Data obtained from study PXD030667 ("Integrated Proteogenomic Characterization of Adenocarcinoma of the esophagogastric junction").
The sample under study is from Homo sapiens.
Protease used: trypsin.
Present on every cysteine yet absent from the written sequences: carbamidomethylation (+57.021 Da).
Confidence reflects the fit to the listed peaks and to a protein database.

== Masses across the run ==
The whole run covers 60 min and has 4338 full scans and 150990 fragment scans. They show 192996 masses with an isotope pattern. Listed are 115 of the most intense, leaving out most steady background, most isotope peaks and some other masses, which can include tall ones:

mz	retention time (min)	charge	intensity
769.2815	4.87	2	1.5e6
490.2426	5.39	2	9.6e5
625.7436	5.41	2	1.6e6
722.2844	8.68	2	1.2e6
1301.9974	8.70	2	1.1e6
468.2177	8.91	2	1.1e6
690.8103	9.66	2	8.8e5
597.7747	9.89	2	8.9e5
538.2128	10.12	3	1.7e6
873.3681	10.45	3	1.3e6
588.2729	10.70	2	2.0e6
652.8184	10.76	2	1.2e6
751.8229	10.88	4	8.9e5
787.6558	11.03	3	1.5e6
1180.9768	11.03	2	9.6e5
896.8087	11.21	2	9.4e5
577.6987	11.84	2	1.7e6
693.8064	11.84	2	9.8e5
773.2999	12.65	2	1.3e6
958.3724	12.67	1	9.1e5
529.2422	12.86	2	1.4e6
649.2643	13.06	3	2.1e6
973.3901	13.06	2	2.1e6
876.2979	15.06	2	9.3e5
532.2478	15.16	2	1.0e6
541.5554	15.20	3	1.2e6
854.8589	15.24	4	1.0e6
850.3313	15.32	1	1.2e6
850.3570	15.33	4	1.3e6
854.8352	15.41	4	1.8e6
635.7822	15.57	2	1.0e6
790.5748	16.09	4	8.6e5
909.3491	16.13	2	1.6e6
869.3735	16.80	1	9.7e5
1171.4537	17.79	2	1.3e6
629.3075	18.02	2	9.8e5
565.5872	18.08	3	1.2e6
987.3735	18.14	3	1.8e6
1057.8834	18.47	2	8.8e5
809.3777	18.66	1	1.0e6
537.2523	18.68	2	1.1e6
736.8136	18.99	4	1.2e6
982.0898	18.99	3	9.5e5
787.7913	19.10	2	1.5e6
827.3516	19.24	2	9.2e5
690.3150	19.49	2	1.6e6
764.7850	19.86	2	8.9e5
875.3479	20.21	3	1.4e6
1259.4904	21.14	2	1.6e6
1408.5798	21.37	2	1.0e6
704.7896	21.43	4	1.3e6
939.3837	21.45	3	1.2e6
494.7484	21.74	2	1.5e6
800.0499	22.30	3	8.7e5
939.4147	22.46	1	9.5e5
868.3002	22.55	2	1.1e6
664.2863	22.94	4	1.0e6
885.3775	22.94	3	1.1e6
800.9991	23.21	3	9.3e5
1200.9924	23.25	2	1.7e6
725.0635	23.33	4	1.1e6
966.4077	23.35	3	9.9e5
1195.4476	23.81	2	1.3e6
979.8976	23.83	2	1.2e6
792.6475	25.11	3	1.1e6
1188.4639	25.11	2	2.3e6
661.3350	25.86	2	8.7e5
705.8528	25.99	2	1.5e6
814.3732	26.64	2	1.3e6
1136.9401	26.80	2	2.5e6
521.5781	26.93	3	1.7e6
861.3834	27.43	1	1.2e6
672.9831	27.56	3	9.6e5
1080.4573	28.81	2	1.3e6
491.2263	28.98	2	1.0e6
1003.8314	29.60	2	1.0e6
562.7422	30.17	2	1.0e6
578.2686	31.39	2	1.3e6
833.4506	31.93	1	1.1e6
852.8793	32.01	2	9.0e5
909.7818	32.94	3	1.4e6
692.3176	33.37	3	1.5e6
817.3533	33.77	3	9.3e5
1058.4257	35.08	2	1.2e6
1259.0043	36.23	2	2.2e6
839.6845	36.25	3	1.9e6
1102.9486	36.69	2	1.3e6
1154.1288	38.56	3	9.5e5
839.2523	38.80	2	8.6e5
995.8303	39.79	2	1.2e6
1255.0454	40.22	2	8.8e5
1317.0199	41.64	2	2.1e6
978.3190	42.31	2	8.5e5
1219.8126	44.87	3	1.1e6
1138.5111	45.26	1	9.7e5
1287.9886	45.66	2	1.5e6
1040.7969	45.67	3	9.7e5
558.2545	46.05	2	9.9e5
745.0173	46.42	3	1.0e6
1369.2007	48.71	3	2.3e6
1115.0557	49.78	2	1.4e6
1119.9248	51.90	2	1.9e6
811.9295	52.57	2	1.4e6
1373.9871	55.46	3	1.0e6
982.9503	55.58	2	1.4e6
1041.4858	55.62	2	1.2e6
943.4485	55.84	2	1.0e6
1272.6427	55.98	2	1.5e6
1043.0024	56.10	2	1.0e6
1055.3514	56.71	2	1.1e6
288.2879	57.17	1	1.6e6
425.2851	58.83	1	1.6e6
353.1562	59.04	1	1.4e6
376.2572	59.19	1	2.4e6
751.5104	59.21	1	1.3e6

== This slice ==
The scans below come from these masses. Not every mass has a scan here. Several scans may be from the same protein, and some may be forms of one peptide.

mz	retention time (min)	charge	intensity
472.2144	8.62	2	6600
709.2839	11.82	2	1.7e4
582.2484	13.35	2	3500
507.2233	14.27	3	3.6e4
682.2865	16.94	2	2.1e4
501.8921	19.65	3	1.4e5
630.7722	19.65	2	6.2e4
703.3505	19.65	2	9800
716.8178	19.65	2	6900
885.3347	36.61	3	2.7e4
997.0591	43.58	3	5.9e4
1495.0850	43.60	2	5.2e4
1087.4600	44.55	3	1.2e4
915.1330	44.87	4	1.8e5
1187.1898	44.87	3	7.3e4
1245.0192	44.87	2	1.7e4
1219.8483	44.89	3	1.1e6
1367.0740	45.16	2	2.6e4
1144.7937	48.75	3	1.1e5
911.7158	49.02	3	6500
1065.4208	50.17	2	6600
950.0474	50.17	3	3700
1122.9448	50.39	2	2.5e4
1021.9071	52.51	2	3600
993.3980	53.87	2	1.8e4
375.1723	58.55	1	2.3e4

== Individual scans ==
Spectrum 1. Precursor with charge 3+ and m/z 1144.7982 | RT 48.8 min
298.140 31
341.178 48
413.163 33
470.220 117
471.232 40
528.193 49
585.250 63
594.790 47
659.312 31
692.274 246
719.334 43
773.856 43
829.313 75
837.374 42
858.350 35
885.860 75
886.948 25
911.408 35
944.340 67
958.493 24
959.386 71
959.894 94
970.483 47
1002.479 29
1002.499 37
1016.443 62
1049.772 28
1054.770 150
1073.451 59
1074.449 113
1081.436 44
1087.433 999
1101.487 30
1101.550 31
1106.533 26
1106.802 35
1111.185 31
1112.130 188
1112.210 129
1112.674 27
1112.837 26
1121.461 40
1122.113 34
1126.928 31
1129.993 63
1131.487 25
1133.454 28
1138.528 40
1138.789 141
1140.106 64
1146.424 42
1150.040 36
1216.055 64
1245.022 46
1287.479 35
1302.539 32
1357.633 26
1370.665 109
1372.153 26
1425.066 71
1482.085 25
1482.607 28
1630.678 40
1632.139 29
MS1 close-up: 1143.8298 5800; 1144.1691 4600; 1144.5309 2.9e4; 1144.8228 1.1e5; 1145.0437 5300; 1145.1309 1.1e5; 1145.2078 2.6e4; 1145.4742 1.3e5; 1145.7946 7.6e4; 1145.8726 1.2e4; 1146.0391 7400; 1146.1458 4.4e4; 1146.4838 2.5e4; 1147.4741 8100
Ranked matches:
#1 ATPAEDDEDDDIDLFGS[Phospho]DNEEEDKEAAQLR [probable]
Source protein: Elongation factor 1-delta (EEF1D, P29692)
Annotation:
- 298.140: PAE internal
- 341.178: b4
- 413.163: PAED internal
- 470.220: b5
- 528.193: PAEDD internal
- 585.250: b6
- 594.790: y10++
- 659.312: y11++
- 773.856: y13++
- 829.313: b8
- 885.860: y15++
- 944.340: b9
- 959.386: y16++
- 959.894: y16++ isotope
- 1073.451: y18++
- 1087.433: y28+++
- 1112.130: precursor-H3PO4+++
- 1121.461: y19-NH3++
- 1129.993: y19++
- 1138.528: y20-H3PO4++
- 1138.789: precursor-H2O+++
- 1245.022: y21++
- 1287.479: b12
- 1302.539: y22++
- 1482.085: y25++
- 1630.678: y28++

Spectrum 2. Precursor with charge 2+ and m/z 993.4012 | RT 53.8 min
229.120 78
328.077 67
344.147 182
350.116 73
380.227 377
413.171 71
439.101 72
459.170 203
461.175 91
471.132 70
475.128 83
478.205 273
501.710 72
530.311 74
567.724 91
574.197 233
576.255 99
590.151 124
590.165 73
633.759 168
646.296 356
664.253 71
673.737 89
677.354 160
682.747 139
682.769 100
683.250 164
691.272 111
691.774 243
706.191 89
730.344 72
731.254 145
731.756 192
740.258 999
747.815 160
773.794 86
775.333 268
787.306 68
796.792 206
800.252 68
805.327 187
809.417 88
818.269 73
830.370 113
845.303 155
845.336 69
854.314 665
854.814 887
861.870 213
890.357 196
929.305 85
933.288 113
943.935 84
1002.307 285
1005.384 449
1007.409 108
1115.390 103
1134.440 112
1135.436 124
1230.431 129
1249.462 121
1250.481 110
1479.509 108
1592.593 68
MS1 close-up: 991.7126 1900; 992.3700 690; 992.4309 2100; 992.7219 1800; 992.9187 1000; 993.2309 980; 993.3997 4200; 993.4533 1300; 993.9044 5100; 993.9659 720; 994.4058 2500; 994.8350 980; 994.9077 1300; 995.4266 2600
Ranked matches:
#1 KPAT[Phospho]PAEDDEDDDIDLF [confident]
Source protein: Elongation factor 1-delta (EEF1D, P29692)
Annotation:
- 229.120: DI internal
- 380.227: b4-H3PO4
- 459.170: DDDI internal
- 461.175: b4-NH3
- 475.128: DDED internal
- 478.205: b4
- 567.724: b10++
- 576.255: b11-H3PO4++
- 633.759: b12-H3PO4++
- 646.296: b6
- 673.737: b12-H2O++
- 677.354: b7-H3PO4
- 682.747: b12++
- 683.250: b12++ isotope
- 691.272: b13-H3PO4++
- 731.254: b13-H2O++
- 731.756: b13-NH3++
- 740.258: b13++
- 747.815: b14-H3PO4++
- 775.333: b7
- 796.792: b14++
- 805.327: b15-H3PO4++
- 845.303: b15-H2O++
- 854.314: b15++
- 854.814: b15++ isotope
- 861.870: b16-H3PO4++
- 890.357: b8
- 1005.384: b9
- 1134.440: b10
- 1135.436: b10 isotope
- 1249.462: b11
- 1479.509: b13
- 1592.593: b14

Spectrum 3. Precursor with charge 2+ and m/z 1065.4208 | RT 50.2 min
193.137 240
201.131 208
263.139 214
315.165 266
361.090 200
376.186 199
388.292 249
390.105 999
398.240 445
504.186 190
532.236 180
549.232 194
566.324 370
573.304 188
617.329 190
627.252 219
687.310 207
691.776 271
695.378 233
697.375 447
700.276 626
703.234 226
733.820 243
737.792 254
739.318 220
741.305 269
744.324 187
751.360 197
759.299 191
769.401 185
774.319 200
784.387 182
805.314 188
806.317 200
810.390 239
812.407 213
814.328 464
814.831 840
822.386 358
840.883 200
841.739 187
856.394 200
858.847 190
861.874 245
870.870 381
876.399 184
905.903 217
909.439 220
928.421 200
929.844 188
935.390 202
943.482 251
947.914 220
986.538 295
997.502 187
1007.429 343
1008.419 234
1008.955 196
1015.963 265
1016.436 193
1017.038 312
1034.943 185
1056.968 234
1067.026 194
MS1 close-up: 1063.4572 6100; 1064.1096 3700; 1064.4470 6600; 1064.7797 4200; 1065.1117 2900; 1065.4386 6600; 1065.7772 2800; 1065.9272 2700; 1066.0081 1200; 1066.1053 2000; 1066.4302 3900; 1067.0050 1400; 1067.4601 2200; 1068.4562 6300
Ranked matches:
#1 KPATPAEDDEDDDIDLFGS[Phospho] [possible]
Source protein: Elongation factor 1-delta (EEF1D, P29692), if the peptide is right
Annotation:
- 376.186: DLF internal
- 390.105: y3
- 398.240: b4
- 566.324: b6
- 691.776: b13-NH3++
- 695.378: b7
- 700.276: b13++
- 805.314: b15-H2O++
- 810.390: b8
- 814.328: b15++
- 814.831: b15++ isotope
- 861.874: b16-H2O++
- 870.870: b16++
- 935.390: b17-H2O++
- 1016.436: precursor-H3PO4++

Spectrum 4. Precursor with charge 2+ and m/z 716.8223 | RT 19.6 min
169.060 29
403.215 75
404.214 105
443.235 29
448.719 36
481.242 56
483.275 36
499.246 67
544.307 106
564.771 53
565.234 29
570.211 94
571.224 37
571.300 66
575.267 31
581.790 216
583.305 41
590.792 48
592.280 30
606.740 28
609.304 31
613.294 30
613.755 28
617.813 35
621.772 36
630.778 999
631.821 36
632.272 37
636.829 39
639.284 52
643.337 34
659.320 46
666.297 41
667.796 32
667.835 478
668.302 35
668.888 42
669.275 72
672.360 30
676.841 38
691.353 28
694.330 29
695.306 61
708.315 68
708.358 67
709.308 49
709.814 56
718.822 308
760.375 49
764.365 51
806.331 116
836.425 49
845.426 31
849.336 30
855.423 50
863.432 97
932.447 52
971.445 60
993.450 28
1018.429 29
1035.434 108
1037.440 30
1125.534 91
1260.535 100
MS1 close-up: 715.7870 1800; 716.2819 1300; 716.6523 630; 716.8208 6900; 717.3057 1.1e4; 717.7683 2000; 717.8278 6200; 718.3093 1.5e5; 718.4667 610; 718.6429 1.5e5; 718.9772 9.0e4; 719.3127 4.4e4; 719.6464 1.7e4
Ranked matches:
#1 TAPQTQHVS[Phospho]PMR [confident]
Source protein: Elongation factor 1-delta (EEF1D, P29692)
Annotation:
- 403.215: y3
- 481.242: b5-H2O
- 499.246: b5
- 570.211: y4
- 571.300: y5-H3PO4
- 581.790: y10-H3PO4++
- 592.280: PQTQH internal
- 609.304: b6-H2O
- 621.772: y10-H2O++
- 630.778: y10++
- 666.297: y11++
- 667.835: precursor-H3PO4++
- 669.275: y5
- 691.353: PQTQHV internal
- 708.315: precursor-NH3++
- 708.358: y6-H3PO4
- 764.365: b7
- 806.331: y6
- 836.425: y7-H3PO4
- 845.426: b8-H2O
- 863.432: b8
- 932.447: b9-H3PO4
- 1018.429: y8-NH3
- 1035.434: y8
- 1260.535: y10

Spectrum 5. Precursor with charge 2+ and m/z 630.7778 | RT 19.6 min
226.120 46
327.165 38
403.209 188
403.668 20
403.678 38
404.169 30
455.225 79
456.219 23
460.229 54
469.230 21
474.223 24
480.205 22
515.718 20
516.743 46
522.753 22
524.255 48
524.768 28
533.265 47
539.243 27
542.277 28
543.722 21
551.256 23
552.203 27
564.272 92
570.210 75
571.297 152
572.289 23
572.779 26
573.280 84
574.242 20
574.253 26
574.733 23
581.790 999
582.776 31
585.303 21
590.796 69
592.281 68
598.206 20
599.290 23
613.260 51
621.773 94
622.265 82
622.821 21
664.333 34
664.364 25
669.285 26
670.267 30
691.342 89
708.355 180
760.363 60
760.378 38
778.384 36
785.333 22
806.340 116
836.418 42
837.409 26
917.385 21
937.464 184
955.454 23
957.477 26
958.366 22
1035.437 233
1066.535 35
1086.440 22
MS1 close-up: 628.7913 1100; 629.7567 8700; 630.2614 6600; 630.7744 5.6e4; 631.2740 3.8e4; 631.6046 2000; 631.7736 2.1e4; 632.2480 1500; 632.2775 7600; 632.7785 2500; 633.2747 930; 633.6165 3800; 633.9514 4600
Relative to scan 4, this peptide measures about 172.09 Da lighter. The two peak together, so the shorter may have broken off the longer in the ion source. Shared peaks include scan 4's y3, y4, y5, y6 and y8. Shifted by that mass: that scan's b5 to 327.165 (b3 here), b7 to 592.281 (b5 here), b8 to 691.342 (b6 here).
Ranked matches:
#1 PQTQHVS[Phospho]PMR [confident]
Source protein: Elongation factor 1-delta (EEF1D, P29692)
Annotation:
- 226.120: b2
- 327.165: b3
- 403.209: y3
- 403.668: y6++
- 455.225: b4
- 469.230: y8-H3PO4++
- 533.265: y9-H3PO4++
- 543.722: b9++
- 552.203: y4-H2O
- 570.210: y4
- 571.297: y5-H3PO4
- 581.790: precursor-H3PO4++
- 592.281: b5
- 621.773: precursor-H2O++
- 622.265: precursor-NH3++
- 669.285: y5
- 691.342: b6
- 708.355: y6-H3PO4
- 760.378: b7-H3PO4
- 806.340: y6
- 836.418: y7-H3PO4
- 917.385: y7-NH3
- 937.464: y8-H3PO4
- 1035.437: y8
- 1086.440: b9

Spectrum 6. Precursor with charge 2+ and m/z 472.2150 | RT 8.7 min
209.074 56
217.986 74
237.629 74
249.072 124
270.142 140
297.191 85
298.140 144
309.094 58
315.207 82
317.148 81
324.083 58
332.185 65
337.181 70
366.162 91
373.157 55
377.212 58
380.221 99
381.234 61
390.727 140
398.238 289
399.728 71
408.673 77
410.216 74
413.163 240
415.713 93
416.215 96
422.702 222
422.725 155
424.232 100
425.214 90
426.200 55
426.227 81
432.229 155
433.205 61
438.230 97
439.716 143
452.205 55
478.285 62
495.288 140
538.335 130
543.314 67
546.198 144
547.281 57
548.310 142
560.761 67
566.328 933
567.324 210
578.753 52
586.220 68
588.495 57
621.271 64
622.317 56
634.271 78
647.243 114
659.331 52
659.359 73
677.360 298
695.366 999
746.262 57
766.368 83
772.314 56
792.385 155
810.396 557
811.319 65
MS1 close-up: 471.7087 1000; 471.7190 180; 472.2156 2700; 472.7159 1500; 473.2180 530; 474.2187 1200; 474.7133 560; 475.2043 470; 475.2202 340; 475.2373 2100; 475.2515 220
Ranked matches:
#1 KPATPAEDD [confident]
Source protein: Elongation factor 1-delta (EEF1D, P29692)
Annotation:
- 249.072: y2
- 270.142: PAT internal
- 297.191: b3
- 298.140: PAE internal
- 398.238: b4
- 413.163: PAED internal
- 438.230: PATPA internal
- 495.288: b5
- 538.335: a6
- 546.198: y5
- 548.310: b6-H2O
- 566.328: b6
- 647.243: y6
- 677.360: b7-H2O
- 695.366: b7
- 792.385: b8-H2O
- 810.396: b8

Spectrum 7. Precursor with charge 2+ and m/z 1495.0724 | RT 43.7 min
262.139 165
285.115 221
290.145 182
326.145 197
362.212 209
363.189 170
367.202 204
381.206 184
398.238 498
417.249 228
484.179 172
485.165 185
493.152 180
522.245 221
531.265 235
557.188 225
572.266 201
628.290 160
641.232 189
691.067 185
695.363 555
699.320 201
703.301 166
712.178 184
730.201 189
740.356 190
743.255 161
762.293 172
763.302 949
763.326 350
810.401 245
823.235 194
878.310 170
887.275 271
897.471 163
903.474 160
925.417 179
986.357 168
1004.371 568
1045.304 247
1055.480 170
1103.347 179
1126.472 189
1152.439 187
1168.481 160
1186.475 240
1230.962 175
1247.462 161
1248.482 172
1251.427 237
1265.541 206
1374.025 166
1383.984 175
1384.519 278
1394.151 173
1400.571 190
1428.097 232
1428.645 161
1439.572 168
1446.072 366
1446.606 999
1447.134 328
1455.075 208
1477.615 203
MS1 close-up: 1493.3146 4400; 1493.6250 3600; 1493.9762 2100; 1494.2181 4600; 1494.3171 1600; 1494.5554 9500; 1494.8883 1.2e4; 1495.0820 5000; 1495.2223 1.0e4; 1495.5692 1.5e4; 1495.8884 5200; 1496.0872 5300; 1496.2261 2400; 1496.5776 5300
Relative to scan 6, the neutral mass is about 2045.71 Da heavier. The peaks in common include that scan's b4, b7 and b8.
Ranked matches:
#1 KPATPAEDDEDDDIDLFGS[Phospho]DNEEEDK [probable]
Source protein: Elongation factor 1-delta (EEF1D, P29692)
Annotation:
- 262.139: y2
- 381.206: b4-NH3
- 398.238: b4
- 695.363: b7
- 763.302: y6
- 810.401: b8
- 925.417: b9
- 1004.371: y9-H3PO4
- 1152.439: b11-NH3
- 1186.475: b22-H3PO4++
- 1247.462: y22-H3PO4++
- 1446.072: precursor-H3PO4++

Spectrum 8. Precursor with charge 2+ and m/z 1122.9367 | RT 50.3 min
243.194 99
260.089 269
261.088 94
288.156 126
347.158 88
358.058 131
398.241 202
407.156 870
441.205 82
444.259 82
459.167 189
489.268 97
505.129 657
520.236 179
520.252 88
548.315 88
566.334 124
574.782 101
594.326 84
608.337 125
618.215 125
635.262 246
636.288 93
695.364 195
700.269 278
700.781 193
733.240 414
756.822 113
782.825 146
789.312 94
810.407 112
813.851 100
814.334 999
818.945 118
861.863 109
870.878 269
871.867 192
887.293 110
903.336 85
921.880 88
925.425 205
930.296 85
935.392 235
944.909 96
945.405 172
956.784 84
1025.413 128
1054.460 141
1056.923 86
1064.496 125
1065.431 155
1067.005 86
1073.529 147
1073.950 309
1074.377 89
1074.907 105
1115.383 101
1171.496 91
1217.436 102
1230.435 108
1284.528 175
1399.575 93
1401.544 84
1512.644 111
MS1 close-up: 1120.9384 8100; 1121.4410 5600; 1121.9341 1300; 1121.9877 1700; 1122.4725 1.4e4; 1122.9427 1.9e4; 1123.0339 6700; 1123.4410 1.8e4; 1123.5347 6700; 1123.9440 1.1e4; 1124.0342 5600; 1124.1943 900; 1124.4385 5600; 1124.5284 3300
Compared with scan 7, this peptide measures about 744.27 Da lighter. The peaks in common include scan 7's b4, b7, b8 and b9.
Ranked matches:
#1 KPATPAEDDEDDDIDLFGS[Phospho]D [confident]
Source protein: Elongation factor 1-delta (EEF1D, P29692)
Annotation:
- 260.089: y3-H3PO4
- 358.058: y3
- 398.241: b4
- 407.156: y4-H3PO4
- 489.268: IDLF internal
- 505.129: y4
- 520.236: y5-H3PO4
- 548.315: b6-H2O
- 566.334: b6
- 618.215: y5
- 635.262: y6-H3PO4
- 695.364: b7
- 700.269: b13++
- 733.240: y6
- 756.822: b14++
- 810.407: b8
- 814.334: b15++
- 861.863: b16-H2O++
- 870.878: b16++
- 925.425: b9
- 935.392: b17-H2O++
- 1054.460: b10
- 1073.950: precursor-H3PO4++
- 1284.528: b12
- 1399.575: b13
- 1512.644: b14

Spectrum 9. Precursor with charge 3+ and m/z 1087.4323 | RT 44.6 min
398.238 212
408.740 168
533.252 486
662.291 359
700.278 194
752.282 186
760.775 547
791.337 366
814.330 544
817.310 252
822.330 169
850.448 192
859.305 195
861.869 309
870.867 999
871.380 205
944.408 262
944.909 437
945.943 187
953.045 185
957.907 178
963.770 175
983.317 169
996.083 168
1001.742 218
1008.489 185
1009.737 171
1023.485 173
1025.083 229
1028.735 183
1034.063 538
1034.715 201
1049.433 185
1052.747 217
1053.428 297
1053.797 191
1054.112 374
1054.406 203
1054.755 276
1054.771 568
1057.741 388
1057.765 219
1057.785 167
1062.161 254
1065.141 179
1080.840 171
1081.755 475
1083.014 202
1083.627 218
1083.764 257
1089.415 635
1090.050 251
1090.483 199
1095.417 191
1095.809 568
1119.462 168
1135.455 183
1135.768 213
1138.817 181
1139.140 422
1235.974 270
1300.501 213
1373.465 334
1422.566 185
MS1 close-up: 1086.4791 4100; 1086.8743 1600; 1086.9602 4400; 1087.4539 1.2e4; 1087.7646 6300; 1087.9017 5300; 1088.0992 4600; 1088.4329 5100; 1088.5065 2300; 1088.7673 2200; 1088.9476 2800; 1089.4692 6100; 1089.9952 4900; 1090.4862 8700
Against scan 8, this peptide measures about 1015.42 Da heavier. The peaks in common include that scan's b4, b13++, b15++ and b16++. Shifted by that mass: scan 8's y3 to 1373.465 (y12 here).
Ranked matches:
#1 KPATPAEDDEDDDIDLFGS[Phospho]DNEEEDKEAA [probable]
Source protein: Elongation factor 1-delta (EEF1D, P29692)
Annotation:
- 398.238: b4
- 533.252: y5
- 662.291: y6
- 700.278: b13++
- 760.775: y13++
- 791.337: y7
- 814.330: b15++
- 817.310: y14++
- 861.869: b16-H2O++
- 870.867: b16++
- 944.408: b17++
- 944.909: b17++ isotope
- 1054.771: precursor-H3PO4+++
- 1081.755: precursor-NH3+++
- 1373.465: y12
- 1422.566: y13-H3PO4

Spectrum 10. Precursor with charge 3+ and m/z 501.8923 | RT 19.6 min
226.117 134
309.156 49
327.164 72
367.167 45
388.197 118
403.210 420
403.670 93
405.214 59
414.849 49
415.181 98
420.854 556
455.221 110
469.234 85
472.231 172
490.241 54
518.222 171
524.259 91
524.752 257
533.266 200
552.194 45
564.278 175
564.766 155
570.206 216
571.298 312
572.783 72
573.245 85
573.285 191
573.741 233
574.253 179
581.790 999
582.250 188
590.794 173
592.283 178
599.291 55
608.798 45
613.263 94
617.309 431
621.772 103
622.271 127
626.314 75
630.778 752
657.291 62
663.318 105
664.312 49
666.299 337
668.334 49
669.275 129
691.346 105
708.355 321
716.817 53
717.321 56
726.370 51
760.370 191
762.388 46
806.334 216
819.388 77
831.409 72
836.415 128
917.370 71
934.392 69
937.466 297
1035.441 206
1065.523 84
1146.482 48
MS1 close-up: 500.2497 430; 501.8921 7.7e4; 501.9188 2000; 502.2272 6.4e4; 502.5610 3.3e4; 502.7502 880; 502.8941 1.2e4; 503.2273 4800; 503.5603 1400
Relative to scan 4, the neutral mass is about 71.03 Da heavier. The two peak together, so the shorter may have broken off the longer in the ion source. The peaks in common include that scan's y3, y4, y5, y6, y8, y10++ and y11++.
Ranked matches:
#1 ATAPQTQHVS[Phospho]PMR [confident]
Source protein: Elongation factor 1-delta (EEF1D, P29692)
Annotation:
- 226.117: b3-H2O
- 309.156: PQT-H2O internal
- 327.164: PQT internal
- 403.210: y3
- 403.670: y6++
- 420.854: y10+++
- 455.221: PQTQ internal
- 469.234: b5
- 472.231: y4-H3PO4
- 518.222: y8++
- 533.266: y9-H3PO4++
- 552.194: y4-H2O
- 570.206: y4
- 571.298: y5-H3PO4
- 573.245: y9-H2O++
- 573.741: y9-NH3++
- 581.790: y10-H3PO4++
- 582.250: y9++
- 592.283: PQTQH internal
- 617.309: y11-H3PO4++
- 621.772: y10-H2O++
- 622.271: y10-H2O++ isotope
- 630.778: y10++
- 657.291: y11-H2O++
- 666.299: y11++
- 669.275: y5
- 691.346: PQTQHV internal
- 708.355: y6-H3PO4
- 716.817: y12++
- 717.321: y12++ isotope
- 806.334: y6
- 836.415: y7-H3PO4
- 917.370: y7-NH3
- 934.392: y7
- 937.466: y8-H3PO4
- 1035.441: y8
- 1065.523: y9-H3PO4

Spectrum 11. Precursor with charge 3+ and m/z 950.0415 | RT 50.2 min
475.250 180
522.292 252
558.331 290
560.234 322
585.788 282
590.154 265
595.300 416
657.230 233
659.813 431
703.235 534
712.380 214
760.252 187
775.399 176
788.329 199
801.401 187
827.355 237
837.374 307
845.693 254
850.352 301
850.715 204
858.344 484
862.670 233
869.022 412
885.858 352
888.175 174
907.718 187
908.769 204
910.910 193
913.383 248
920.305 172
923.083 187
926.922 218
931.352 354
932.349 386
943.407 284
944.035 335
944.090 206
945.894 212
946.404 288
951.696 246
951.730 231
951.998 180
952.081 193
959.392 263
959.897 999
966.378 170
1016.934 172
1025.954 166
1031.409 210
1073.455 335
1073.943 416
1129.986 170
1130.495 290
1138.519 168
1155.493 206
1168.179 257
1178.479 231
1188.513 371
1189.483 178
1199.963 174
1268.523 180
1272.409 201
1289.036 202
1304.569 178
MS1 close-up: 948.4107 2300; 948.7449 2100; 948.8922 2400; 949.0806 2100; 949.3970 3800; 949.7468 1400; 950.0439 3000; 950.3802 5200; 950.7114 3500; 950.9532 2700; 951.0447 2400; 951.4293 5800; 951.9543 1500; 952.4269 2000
Compared with scan 1, the neutral mass is about 584.27 Da lighter. Recurring here: scan 1's y15++, y16++, y18++ and y19++.
Ranked matches:
#1 DEDDDIDLFGS[Phospho]DNEEEDKEAAQLR [likely]
Source protein: Elongation factor 1-delta (EEF1D, P29692), if the peptide is right
Annotation:
- 558.331: y5
- 585.788: y10-H2O++
- 590.154: b5
- 703.235: b6
- 885.858: y15++
- 931.352: b8
- 932.349: b8 isotope
- 944.035: precursor-H2O+++
- 959.392: y16++
- 1073.455: y18++
- 1129.986: y19++
- 1130.495: y19++ isotope
- 1138.519: y20-H3PO4++
- 1178.479: y20-H2O++

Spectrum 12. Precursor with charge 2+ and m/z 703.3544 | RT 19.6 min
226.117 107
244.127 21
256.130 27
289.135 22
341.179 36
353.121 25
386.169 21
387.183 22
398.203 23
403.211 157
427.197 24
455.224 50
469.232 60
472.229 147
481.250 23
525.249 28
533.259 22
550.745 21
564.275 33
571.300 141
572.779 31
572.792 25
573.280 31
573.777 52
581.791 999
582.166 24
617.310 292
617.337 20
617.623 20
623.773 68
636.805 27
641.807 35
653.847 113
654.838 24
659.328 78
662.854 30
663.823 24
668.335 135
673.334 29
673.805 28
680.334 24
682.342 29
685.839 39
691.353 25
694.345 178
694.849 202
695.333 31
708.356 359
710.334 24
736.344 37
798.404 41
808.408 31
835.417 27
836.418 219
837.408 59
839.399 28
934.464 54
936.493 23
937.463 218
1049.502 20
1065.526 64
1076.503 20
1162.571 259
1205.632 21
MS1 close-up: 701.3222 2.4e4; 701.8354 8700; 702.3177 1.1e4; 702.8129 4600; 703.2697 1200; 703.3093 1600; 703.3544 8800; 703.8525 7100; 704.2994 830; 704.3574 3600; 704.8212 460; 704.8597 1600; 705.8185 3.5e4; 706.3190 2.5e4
Compared with scan 10, this peptide measures about 97.96 Da lighter. Shared peaks include scan 10's b5 and y3. Moved by the same mass, divided by the ion's charge: scan 10's y5 to 571.300, y7 to 836.418, y8 to 937.463, y9++ to 533.259, y10++ to 581.791.
Ranked matches:
#1 ATAPQTQHVS[Dehydrated]PMR [probable]
Source protein: Elongation factor 1-delta (EEF1D, P29692)
Annotation:
- 226.117: b3-H2O
- 244.127: b3
- 289.135: y2-NH3
- 341.179: b4
- 398.203: TAPQ internal
- 403.211: y3
- 455.224: PQTQ internal
- 469.232: b5
- 472.229: y4
- 533.259: y9++
- 571.300: y5
- 572.792: y10-H2O++
- 573.280: y10-NH3++
- 581.791: y10++
- 617.310: y11++
- 659.328: y12-NH3++
- 680.334: b7-H2O
- 694.345: precursor-H2O++
- 694.849: precursor-NH3++
- 708.356: y6
- 835.417: b8
- 836.418: y7
- 934.464: b9
- 937.463: y8
- 1065.526: y9
- 1162.571: y10

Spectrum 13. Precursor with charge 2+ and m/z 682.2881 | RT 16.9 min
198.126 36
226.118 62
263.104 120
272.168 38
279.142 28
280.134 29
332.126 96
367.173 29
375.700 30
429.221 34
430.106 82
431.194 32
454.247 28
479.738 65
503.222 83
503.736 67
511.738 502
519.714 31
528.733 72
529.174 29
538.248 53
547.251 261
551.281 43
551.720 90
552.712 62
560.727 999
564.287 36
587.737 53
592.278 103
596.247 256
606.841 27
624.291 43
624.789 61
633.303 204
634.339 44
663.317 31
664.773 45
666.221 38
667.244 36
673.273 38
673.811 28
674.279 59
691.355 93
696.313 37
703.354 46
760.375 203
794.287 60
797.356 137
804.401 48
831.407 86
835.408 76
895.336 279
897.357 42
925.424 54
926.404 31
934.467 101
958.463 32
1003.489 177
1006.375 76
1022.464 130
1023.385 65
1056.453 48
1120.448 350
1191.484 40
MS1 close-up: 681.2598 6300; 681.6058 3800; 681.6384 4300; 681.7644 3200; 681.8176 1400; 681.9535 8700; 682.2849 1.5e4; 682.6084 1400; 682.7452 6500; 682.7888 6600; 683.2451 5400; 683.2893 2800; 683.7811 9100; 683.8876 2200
Against scan 10, the neutral mass is about 140.09 Da lighter. Moved by the same mass, divided by the ion's charge: scan 10's y4 to 430.106 (y3 here), y5 to 529.174 (y4 here), y7 to 794.287 (y6 here), y8 to 895.336 (y7 here), y10++ to 560.727 (y9++ here).
Ranked matches:
#1 ATAPQTQHVS[Phospho]PM[Oxidation] [confident]
Source protein: Elongation factor 1-delta (EEF1D, P29692)
Annotation:
- 226.118: b3-H2O
- 263.104: y2
- 332.126: y3-H3PO4
- 367.173: TQH internal
- 430.106: y3
- 431.194: y4-H3PO4
- 511.738: y9-H3PO4++
- 529.174: y4
- 547.251: y10-H3PO4++
- 551.720: y9-H2O++
- 560.727: y9++
- 587.737: y10-NH3++
- 592.278: PQTQH internal
- 596.247: y10++
- 633.303: precursor-H3PO4++
- 666.221: y5
- 673.273: precursor-H2O++
- 691.355: PQTQHV internal
- 696.313: y6-H3PO4
- 794.287: y6
- 797.356: y7-H3PO4
- 835.408: b8
- 895.336: y7
- 925.424: y8-H3PO4
- 934.467: b9
- 1003.489: b10-H3PO4
- 1006.375: y8-NH3
- 1022.464: y9-H3PO4
- 1023.385: y8
- 1056.453: y9-CH4SO
- 1120.448: y9
- 1191.484: y10

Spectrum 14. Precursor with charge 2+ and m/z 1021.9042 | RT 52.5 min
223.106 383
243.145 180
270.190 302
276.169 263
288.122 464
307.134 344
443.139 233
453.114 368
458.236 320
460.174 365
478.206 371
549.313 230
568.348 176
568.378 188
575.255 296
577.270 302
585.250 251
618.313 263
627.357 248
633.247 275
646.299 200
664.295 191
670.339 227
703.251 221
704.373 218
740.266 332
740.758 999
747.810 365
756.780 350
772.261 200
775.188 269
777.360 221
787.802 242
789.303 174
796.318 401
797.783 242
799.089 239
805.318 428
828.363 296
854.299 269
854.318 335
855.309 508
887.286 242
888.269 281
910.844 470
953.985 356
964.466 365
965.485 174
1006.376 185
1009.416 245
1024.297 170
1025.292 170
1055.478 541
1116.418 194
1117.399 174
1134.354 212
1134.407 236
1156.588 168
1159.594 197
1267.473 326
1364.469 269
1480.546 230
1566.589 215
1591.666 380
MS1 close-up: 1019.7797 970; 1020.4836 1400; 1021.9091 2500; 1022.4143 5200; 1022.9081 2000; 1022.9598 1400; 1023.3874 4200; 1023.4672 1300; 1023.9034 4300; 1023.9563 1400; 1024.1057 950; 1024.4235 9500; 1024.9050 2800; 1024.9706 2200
Compared with scan 2, the neutral mass is about 57.01 Da heavier. Shared peaks include scan 2's b4, b6, b13++ and b15++.
Ranked matches:
#1 KPAT[Phospho]PAEDDEDDDIDLFG [probable]
Source protein: Elongation factor 1-delta (EEF1D, P29692)
Annotation:
- 223.106: y2
- 478.206: b4
- 575.255: b5
- 646.299: b6
- 740.266: b13++
- 747.810: b14-H3PO4++
- 787.802: b14-H2O++
- 805.318: b15-H3PO4++
- 854.318: b15++
- 910.844: b16++
- 1116.418: b10-H2O
- 1117.399: b10-NH3
- 1364.469: b12

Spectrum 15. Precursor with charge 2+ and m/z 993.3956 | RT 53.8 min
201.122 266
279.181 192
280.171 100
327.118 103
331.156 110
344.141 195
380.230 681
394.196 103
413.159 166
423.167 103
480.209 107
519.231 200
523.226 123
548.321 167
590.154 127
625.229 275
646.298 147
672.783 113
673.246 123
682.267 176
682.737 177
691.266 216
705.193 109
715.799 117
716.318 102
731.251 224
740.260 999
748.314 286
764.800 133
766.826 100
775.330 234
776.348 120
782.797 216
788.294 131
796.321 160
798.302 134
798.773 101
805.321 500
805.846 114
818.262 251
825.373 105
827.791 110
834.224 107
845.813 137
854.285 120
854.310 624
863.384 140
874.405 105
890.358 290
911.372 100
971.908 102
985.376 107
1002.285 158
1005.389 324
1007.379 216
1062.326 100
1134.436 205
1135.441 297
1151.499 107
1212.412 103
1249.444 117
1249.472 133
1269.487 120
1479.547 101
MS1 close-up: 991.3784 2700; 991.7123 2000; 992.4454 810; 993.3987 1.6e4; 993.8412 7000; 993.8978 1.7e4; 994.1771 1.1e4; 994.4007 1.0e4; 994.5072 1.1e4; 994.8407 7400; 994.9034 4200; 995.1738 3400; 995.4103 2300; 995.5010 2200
Same precursor as scan 2 and at about the same time. Shared peaks include scan 2's b7, b8, b9, b10, b11, b12++, b13++ and b15++.
Ranked matches:
#1 KPAT[Phospho]PAEDDEDDDIDLF [confident]
Source protein: Elongation factor 1-delta (EEF1D, P29692)
Annotation:
- 279.181: b3-H2O
- 280.171: b3-NH3
- 344.141: DDI internal
- 380.230: b4-H3PO4
- 394.196: y3
- 548.321: b6-H3PO4
- 625.229: b11++
- 646.298: b6
- 682.737: b12++
- 691.266: b13-H3PO4++
- 731.251: b13-H2O++
- 740.260: b13++
- 775.330: b7
- 788.294: b14-NH3++
- 805.321: b15-H3PO4++
- 845.813: b15-NH3++
- 854.310: b15++
- 890.358: b8
- 1005.389: b9
- 1134.436: b10
- 1151.499: b11-H3PO4
- 1249.472: b11

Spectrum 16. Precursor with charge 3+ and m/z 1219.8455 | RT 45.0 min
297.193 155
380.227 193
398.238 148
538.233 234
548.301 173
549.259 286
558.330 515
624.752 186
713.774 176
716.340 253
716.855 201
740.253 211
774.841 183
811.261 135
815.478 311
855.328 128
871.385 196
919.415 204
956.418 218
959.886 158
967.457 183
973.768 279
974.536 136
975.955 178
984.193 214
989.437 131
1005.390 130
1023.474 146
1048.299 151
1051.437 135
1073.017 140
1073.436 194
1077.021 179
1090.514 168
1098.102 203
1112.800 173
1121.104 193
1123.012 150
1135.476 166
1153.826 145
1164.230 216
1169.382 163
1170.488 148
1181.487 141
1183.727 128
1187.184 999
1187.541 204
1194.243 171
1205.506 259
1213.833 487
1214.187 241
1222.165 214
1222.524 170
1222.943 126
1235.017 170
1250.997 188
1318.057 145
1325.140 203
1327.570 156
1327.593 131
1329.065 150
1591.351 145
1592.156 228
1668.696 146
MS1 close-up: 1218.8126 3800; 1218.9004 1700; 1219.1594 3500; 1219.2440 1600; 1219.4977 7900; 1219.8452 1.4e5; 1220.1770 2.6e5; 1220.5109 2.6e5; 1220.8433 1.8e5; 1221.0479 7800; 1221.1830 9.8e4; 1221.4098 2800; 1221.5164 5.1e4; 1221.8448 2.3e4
Ranked matches:
#1 KPAT[Phospho]PAEDDEDDDIDLFGSDNEEEDKEAAQLR [probable]
Source protein: Elongation factor 1-delta (EEF1D, P29692)
Annotation:
- 297.193: b3
- 380.227: b4-H3PO4
- 558.330: y5
- 716.340: y12++
- 740.253: b13++
- 815.478: y7
- 919.415: y16++
- 967.457: y17-NH3++
- 975.955: y17++
- 1005.390: b9
- 1187.184: precursor-H3PO4+++
- 1213.833: precursor-H2O+++
- 1214.187: precursor-NH3+++
- 1250.997: b23-H3PO4++
- 1318.057: y23-H2O++

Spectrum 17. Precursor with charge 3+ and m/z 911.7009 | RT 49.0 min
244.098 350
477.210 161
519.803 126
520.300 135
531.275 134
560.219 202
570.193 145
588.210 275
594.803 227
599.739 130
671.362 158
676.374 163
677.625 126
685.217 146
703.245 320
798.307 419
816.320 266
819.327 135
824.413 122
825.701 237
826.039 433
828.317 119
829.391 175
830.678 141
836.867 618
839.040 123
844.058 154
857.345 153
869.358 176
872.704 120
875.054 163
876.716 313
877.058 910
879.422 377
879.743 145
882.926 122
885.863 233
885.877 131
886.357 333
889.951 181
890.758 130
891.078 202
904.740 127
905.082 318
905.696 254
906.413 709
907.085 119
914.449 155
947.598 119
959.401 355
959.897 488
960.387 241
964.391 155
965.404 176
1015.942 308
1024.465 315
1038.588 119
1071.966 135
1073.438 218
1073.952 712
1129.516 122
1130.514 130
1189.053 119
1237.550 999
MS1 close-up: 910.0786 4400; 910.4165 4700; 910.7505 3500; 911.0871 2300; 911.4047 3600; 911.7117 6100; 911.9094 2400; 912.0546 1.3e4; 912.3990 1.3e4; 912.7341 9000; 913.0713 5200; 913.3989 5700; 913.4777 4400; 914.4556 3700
Against scan 1, this peptide measures about 699.29 Da lighter. Shared peaks include that scan's y10++, y15++, y16++ and y18++.
Ranked matches:
#1 EDDDIDLFGS[Phospho]DNEEEDKEAAQLR [possible]
Source protein: Elongation factor 1-delta (EEF1D, P29692), if the peptide is right
Annotation:
- 560.219: a5
- 570.193: b5-H2O
- 588.210: b5
- 594.803: y10++
- 703.245: b6
- 798.307: b7-H2O
- 816.320: b7
- 836.867: y15-H3PO4++
- 857.345: y14++
- 885.863: y15++
- 886.357: y15++ isotope
- 905.696: precursor-H2O+++
- 959.401: y16++
- 959.897: y16++ isotope
- 1015.942: y17++
- 1024.465: y18-H3PO4++
- 1073.438: y18++

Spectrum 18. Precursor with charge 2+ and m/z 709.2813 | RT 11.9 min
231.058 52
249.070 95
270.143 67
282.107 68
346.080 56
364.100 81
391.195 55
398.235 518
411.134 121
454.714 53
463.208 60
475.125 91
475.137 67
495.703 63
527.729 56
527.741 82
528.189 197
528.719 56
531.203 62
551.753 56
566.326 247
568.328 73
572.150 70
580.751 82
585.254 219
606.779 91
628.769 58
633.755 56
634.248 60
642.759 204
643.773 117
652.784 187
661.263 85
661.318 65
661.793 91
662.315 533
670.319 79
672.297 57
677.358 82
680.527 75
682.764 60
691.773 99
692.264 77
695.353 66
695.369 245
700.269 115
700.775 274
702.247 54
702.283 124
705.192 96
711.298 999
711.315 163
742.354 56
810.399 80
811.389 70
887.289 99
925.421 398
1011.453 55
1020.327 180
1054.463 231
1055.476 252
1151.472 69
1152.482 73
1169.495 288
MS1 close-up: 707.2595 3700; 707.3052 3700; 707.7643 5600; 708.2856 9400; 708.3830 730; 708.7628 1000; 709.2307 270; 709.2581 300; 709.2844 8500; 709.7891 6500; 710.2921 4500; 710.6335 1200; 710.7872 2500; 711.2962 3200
Compared with scan 6, the neutral mass is about 474.13 Da heavier. Recurring here: scan 6's b4, b6, b7, b8 and y2. Moved by the same mass: that scan's y5 to 1020.327 (y9 here).
Ranked matches:
#1 KPATPAEDDEDDD [confident]
Source protein: Elongation factor 1-delta (EEF1D, P29692)
Annotation:
- 231.058: y2-H2O
- 249.070: y2
- 270.143: PAT internal
- 364.100: y3
- 398.235: b4
- 463.208: b9++
- 475.125: y4-H2O
- 527.741: b10++
- 528.189: PAEDD internal
- 566.326: b6
- 585.254: b11++
- 633.755: b12-H2O++
- 634.248: b12-NH3++
- 642.759: b12++
- 677.358: b7-H2O
- 695.369: b7
- 700.269: precursor-H2O++
- 700.775: precursor-NH3++
- 705.192: y6-H2O
- 810.399: b8
- 925.421: b9
- 1020.327: y9
- 1054.463: b10
- 1151.472: b11-H2O
- 1152.482: b11-NH3
- 1169.495: b11

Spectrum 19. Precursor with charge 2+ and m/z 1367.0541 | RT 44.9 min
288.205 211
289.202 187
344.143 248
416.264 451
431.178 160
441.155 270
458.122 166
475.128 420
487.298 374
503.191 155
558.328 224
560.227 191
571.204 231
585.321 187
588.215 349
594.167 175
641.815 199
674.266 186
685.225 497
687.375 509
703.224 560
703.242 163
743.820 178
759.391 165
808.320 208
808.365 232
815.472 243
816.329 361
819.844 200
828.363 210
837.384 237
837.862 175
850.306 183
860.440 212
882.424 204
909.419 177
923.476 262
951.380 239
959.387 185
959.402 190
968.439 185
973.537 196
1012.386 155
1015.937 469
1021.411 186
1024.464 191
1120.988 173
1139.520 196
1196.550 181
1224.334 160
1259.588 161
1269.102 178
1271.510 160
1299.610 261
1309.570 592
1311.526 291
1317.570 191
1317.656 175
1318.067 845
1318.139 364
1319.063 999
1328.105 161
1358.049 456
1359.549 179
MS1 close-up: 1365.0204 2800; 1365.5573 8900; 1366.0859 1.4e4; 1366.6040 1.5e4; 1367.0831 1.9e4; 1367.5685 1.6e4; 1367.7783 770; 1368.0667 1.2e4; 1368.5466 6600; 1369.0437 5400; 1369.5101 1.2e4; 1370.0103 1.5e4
Ranked matches:
#1 EDDDIDLFGS[Phospho]DNEEEDKEAAQLR [confident]
Source protein: Elongation factor 1-delta (EEF1D, P29692)
Annotation:
- 288.205: y2
- 344.143: DDI internal
- 416.264: y3
- 475.128: b4
- 487.298: y4
- 558.328: y5
- 588.215: b5
- 685.225: b6-H2O
- 687.375: y6
- 703.242: b6
- 808.365: y14-H3PO4++
- 815.472: y7
- 816.329: b7
- 959.402: y16++
- 1015.937: y17++
- 1024.464: y18-H3PO4++
- 1120.988: y19-H2O++
- 1271.510: b22-NH3++
- 1299.610: y11-H2O
- 1318.067: precursor-H3PO4++
- 1358.049: precursor-H2O++

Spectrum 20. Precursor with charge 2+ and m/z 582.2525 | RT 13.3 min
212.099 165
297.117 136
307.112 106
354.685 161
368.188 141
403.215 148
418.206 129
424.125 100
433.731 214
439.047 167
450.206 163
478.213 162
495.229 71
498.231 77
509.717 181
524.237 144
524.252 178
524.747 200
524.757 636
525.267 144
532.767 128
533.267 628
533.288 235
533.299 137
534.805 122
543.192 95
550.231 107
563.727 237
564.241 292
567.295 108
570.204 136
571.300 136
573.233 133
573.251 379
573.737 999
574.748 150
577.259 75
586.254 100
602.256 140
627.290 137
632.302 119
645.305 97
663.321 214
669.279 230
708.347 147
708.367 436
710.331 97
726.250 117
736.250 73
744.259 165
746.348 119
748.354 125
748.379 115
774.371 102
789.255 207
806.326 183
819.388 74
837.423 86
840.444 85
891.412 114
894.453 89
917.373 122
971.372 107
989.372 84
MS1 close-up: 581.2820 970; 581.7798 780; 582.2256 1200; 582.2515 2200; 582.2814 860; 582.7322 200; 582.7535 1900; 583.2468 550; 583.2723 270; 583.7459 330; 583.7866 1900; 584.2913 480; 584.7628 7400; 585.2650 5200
Against scan 5, this peptide measures about 97.05 Da lighter. Shared peaks include scan 5's y3, y4, y5 and y6. Moved by the same mass: scan 5's b5 to 495.229 (b4 here), b9 to 989.372 (b8 here).
Ranked matches:
#1 QTQHVS[Phospho]PMR [confident]
Source protein: Elongation factor 1-delta (EEF1D, P29692)
Annotation:
- 212.099: b2-H2O
- 354.685: y6-H3PO4++
- 403.215: y3
- 478.213: b4-NH3
- 495.229: b4
- 509.717: y8-NH3++
- 533.267: precursor-H3PO4++
- 570.204: y4
- 571.300: y5-H3PO4
- 573.251: precursor-H2O++
- 573.737: precursor-NH3++
- 577.259: b5-NH3
- 663.321: b6-H3PO4
- 669.279: y5
- 708.367: y6-H3PO4
- 744.259: b6-NH3
- 806.326: y6
- 891.412: b8-H3PO4
- 917.373: y7-NH3
- 971.372: b8-H2O
- 989.372: b8

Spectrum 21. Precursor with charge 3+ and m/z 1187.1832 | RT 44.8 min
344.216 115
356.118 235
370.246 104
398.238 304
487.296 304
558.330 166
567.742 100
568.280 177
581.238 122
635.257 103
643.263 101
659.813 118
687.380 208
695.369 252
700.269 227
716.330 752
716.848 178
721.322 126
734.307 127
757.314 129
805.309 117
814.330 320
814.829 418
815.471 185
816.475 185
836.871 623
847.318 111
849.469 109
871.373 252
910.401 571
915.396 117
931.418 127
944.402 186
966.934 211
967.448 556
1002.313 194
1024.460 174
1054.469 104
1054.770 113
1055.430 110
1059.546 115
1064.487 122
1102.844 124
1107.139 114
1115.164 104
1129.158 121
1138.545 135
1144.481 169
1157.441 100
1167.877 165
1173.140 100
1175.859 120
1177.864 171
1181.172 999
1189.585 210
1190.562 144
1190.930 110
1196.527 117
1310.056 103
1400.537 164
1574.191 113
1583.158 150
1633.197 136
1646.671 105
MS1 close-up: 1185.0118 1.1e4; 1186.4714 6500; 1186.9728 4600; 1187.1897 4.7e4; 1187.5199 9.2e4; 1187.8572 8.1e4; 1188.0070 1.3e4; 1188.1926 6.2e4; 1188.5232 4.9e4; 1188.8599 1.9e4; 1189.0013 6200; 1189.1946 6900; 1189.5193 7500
Ranked matches:
#1 KPATPAEDDEDDDIDLFGS[Dehydrated]DNEEEDKEAAQLR [unlikely]
#2 KPATPAEDDEDDDIDLFGSD[Dehydrated]NEEEDKEAAQLR [unlikely]
Same sequence; the site is what is uncertain.
Source protein: Elongation factor 1-delta (EEF1D, P29692), if the peptide is right
Annotation for the first candidate:
- 356.118: GS[Dehydrated]DN internal
- 370.246: a4
- 398.238: b4
- 487.296: y4
- 558.330: y5
- 687.380: y6
- 695.369: b7
- 700.269: b13++
- 716.330: y12++
- 805.309: b15-H2O++
- 814.330: b15++
- 814.829: b15++ isotope
- 815.471: y7
- 816.475: y7 isotope
- 836.871: y15++
- 910.401: y16++
- 944.402: b17++
- 966.934: y17++
- 1024.460: y18++
- 1054.469: b10
- 1059.546: y9
- 1144.481: y31+++
- 1181.172: precursor-H2O+++

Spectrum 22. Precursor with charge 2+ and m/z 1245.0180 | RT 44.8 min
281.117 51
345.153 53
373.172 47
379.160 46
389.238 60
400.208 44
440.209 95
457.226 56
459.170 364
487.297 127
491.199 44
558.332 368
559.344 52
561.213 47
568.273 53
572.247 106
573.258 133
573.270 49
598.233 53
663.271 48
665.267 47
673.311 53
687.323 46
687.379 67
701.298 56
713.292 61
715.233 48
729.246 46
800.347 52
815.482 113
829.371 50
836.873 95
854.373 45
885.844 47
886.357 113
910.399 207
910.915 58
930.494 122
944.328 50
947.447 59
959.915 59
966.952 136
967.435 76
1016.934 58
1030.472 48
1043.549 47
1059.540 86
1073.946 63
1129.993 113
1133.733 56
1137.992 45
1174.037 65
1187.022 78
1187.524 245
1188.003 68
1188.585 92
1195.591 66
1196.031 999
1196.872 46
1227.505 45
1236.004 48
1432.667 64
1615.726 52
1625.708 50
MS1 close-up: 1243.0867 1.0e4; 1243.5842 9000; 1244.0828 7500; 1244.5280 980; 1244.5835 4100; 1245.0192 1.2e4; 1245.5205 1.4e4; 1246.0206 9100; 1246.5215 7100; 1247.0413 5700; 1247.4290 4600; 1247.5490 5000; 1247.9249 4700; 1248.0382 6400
Relative to scan 19, this peptide measures about 244.07 Da lighter. The peaks in common include scan 19's y4, y5, y6 and y7. Moved by the same mass: that scan's b6 to 459.170 (b4 here), b7 to 572.247 (b5 here).
Ranked matches:
#1 DDIDLFGS[Phospho]DNEEEDKEAAQLR [confident]
Source protein: Elongation factor 1-delta (EEF1D, P29692)
Annotation:
- 373.172: EDK internal
- 457.226: DIDL internal
- 459.170: b4
- 487.297: y4
- 558.332: y5
- 572.247: b5
- 687.379: y6
- 815.482: y7
- 836.873: y15-H3PO4++
- 910.399: y16-H3PO4++
- 930.494: y8
- 966.952: y17-H3PO4++
- 1059.540: y9
- 1129.993: y19++
- 1187.524: y20++
- 1188.585: y10
- 1196.031: precursor-H3PO4++
- 1236.004: precursor-H2O++
- 1615.726: y14-H3PO4

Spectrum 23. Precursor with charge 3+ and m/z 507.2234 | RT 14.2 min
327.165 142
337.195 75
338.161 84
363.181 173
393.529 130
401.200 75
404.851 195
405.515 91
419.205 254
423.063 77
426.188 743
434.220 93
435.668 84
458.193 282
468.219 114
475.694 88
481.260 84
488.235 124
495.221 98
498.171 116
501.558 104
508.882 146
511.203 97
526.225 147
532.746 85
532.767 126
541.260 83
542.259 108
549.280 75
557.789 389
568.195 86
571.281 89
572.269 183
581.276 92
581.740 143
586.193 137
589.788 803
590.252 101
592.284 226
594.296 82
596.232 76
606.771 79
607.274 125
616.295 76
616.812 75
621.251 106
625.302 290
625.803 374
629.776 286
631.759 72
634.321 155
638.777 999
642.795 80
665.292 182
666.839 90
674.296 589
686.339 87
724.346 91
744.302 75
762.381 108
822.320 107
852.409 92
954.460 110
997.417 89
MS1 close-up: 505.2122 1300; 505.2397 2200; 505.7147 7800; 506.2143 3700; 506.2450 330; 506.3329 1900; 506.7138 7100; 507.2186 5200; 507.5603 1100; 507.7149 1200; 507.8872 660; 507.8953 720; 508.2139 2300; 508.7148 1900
Compared with scan 10, this peptide measures about 15.99 Da heavier. Shifted by that mass, divided by the ion's charge: that scan's y3 to 419.205, y6 to 822.320, y8++ to 526.225, y9++ to 590.252, y10++ to 638.777.
Ranked matches:
#1 ATAPQTQHVS[Phospho]PM[Oxidation]R [confident]
Source protein: Elongation factor 1-delta (EEF1D, P29692)
Annotation:
- 327.165: PQT internal
- 419.205: y3
- 426.188: y10+++
- 475.694: y7++
- 488.235: y4-H3PO4
- 501.558: precursor-NH3+++
- 526.225: y8++
- 541.260: y9-H3PO4++
- 568.195: y4-H2O
- 581.740: y9-NH3++
- 589.788: y10-H3PO4++
- 590.252: y9++
- 592.284: PQTQH internal
- 625.302: y11-H3PO4++
- 625.803: y11-H3PO4++ isotope
- 629.776: y10-H2O++
- 638.777: y10++
- 665.292: y11-H2O++
- 674.296: y11++
- 724.346: y6-H3PO4
- 822.320: y6
- 852.409: y7-H3PO4

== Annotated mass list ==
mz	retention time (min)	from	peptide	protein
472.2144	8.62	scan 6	KPATPAEDD	EEF1D
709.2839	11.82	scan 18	KPATPAEDDEDDD	EEF1D
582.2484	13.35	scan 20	QTQHVS[Phospho]PMR	EEF1D
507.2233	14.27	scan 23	ATAPQTQHVS[Phospho]PM[Oxidation]R	EEF1D
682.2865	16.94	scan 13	ATAPQTQHVS[Phospho]PM[Oxidation]	EEF1D
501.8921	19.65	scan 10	ATAPQTQHVS[Phospho]PMR	EEF1D
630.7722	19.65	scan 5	PQTQHVS[Phospho]PMR	EEF1D
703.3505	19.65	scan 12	ATAPQTQHVS[Dehydrated]PMR	EEF1D
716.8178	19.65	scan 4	TAPQTQHVS[Phospho]PMR	EEF1D
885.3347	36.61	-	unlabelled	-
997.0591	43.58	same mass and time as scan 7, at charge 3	KPATPAEDDEDDDIDLFGS[Phospho]DNEEEDK	EEF1D
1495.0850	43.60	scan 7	KPATPAEDDEDDDIDLFGS[Phospho]DNEEEDK	EEF1D
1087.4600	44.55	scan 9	KPATPAEDDEDDDIDLFGS[Phospho]DNEEEDKEAA	EEF1D
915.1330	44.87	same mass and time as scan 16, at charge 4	KPAT[Phospho]PAEDDEDDDIDLFGSDNEEEDKEAAQLR	EEF1D
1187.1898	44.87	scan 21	KPATPAEDDEDDDIDLFGS[Dehydrated]DNEEEDKEAAQLR (only a guess)	EEF1D, if the peptide is right
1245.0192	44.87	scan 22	DDIDLFGS[Phospho]DNEEEDKEAAQLR	EEF1D
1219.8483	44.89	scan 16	KPAT[Phospho]PAEDDEDDDIDLFGSDNEEEDKEAAQLR	EEF1D
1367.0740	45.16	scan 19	EDDDIDLFGS[Phospho]DNEEEDKEAAQLR	EEF1D
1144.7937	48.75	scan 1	ATPAEDDEDDDIDLFGS[Phospho]DNEEEDKEAAQLR	EEF1D
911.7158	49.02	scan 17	EDDDIDLFGS[Phospho]DNEEEDKEAAQLR (uncertain)	EEF1D, if the peptide is right
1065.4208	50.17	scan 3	KPATPAEDDEDDDIDLFGS[Phospho] (uncertain)	EEF1D, if the peptide is right
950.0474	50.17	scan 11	DEDDDIDLFGS[Phospho]DNEEEDKEAAQLR (uncertain)	EEF1D, if the peptide is right
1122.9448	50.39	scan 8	KPATPAEDDEDDDIDLFGS[Phospho]D	EEF1D
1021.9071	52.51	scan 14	KPAT[Phospho]PAEDDEDDDIDLFG	EEF1D
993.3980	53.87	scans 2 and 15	KPAT[Phospho]PAEDDEDDDIDLF	EEF1D
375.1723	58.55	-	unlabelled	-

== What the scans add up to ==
- Scans 1, 2, 4, 5, 6, 7, 8, 9, 10, 12, 13, 14, 15, 16, 18, 19, 20, 22 and 23: 16 peptides of Elongation factor 1-delta (EEF1D, P29692). These scans cover residues 124-136 and 144-175 of its 281 residues. Scans 3, 11, 17 and 21 may belong here too.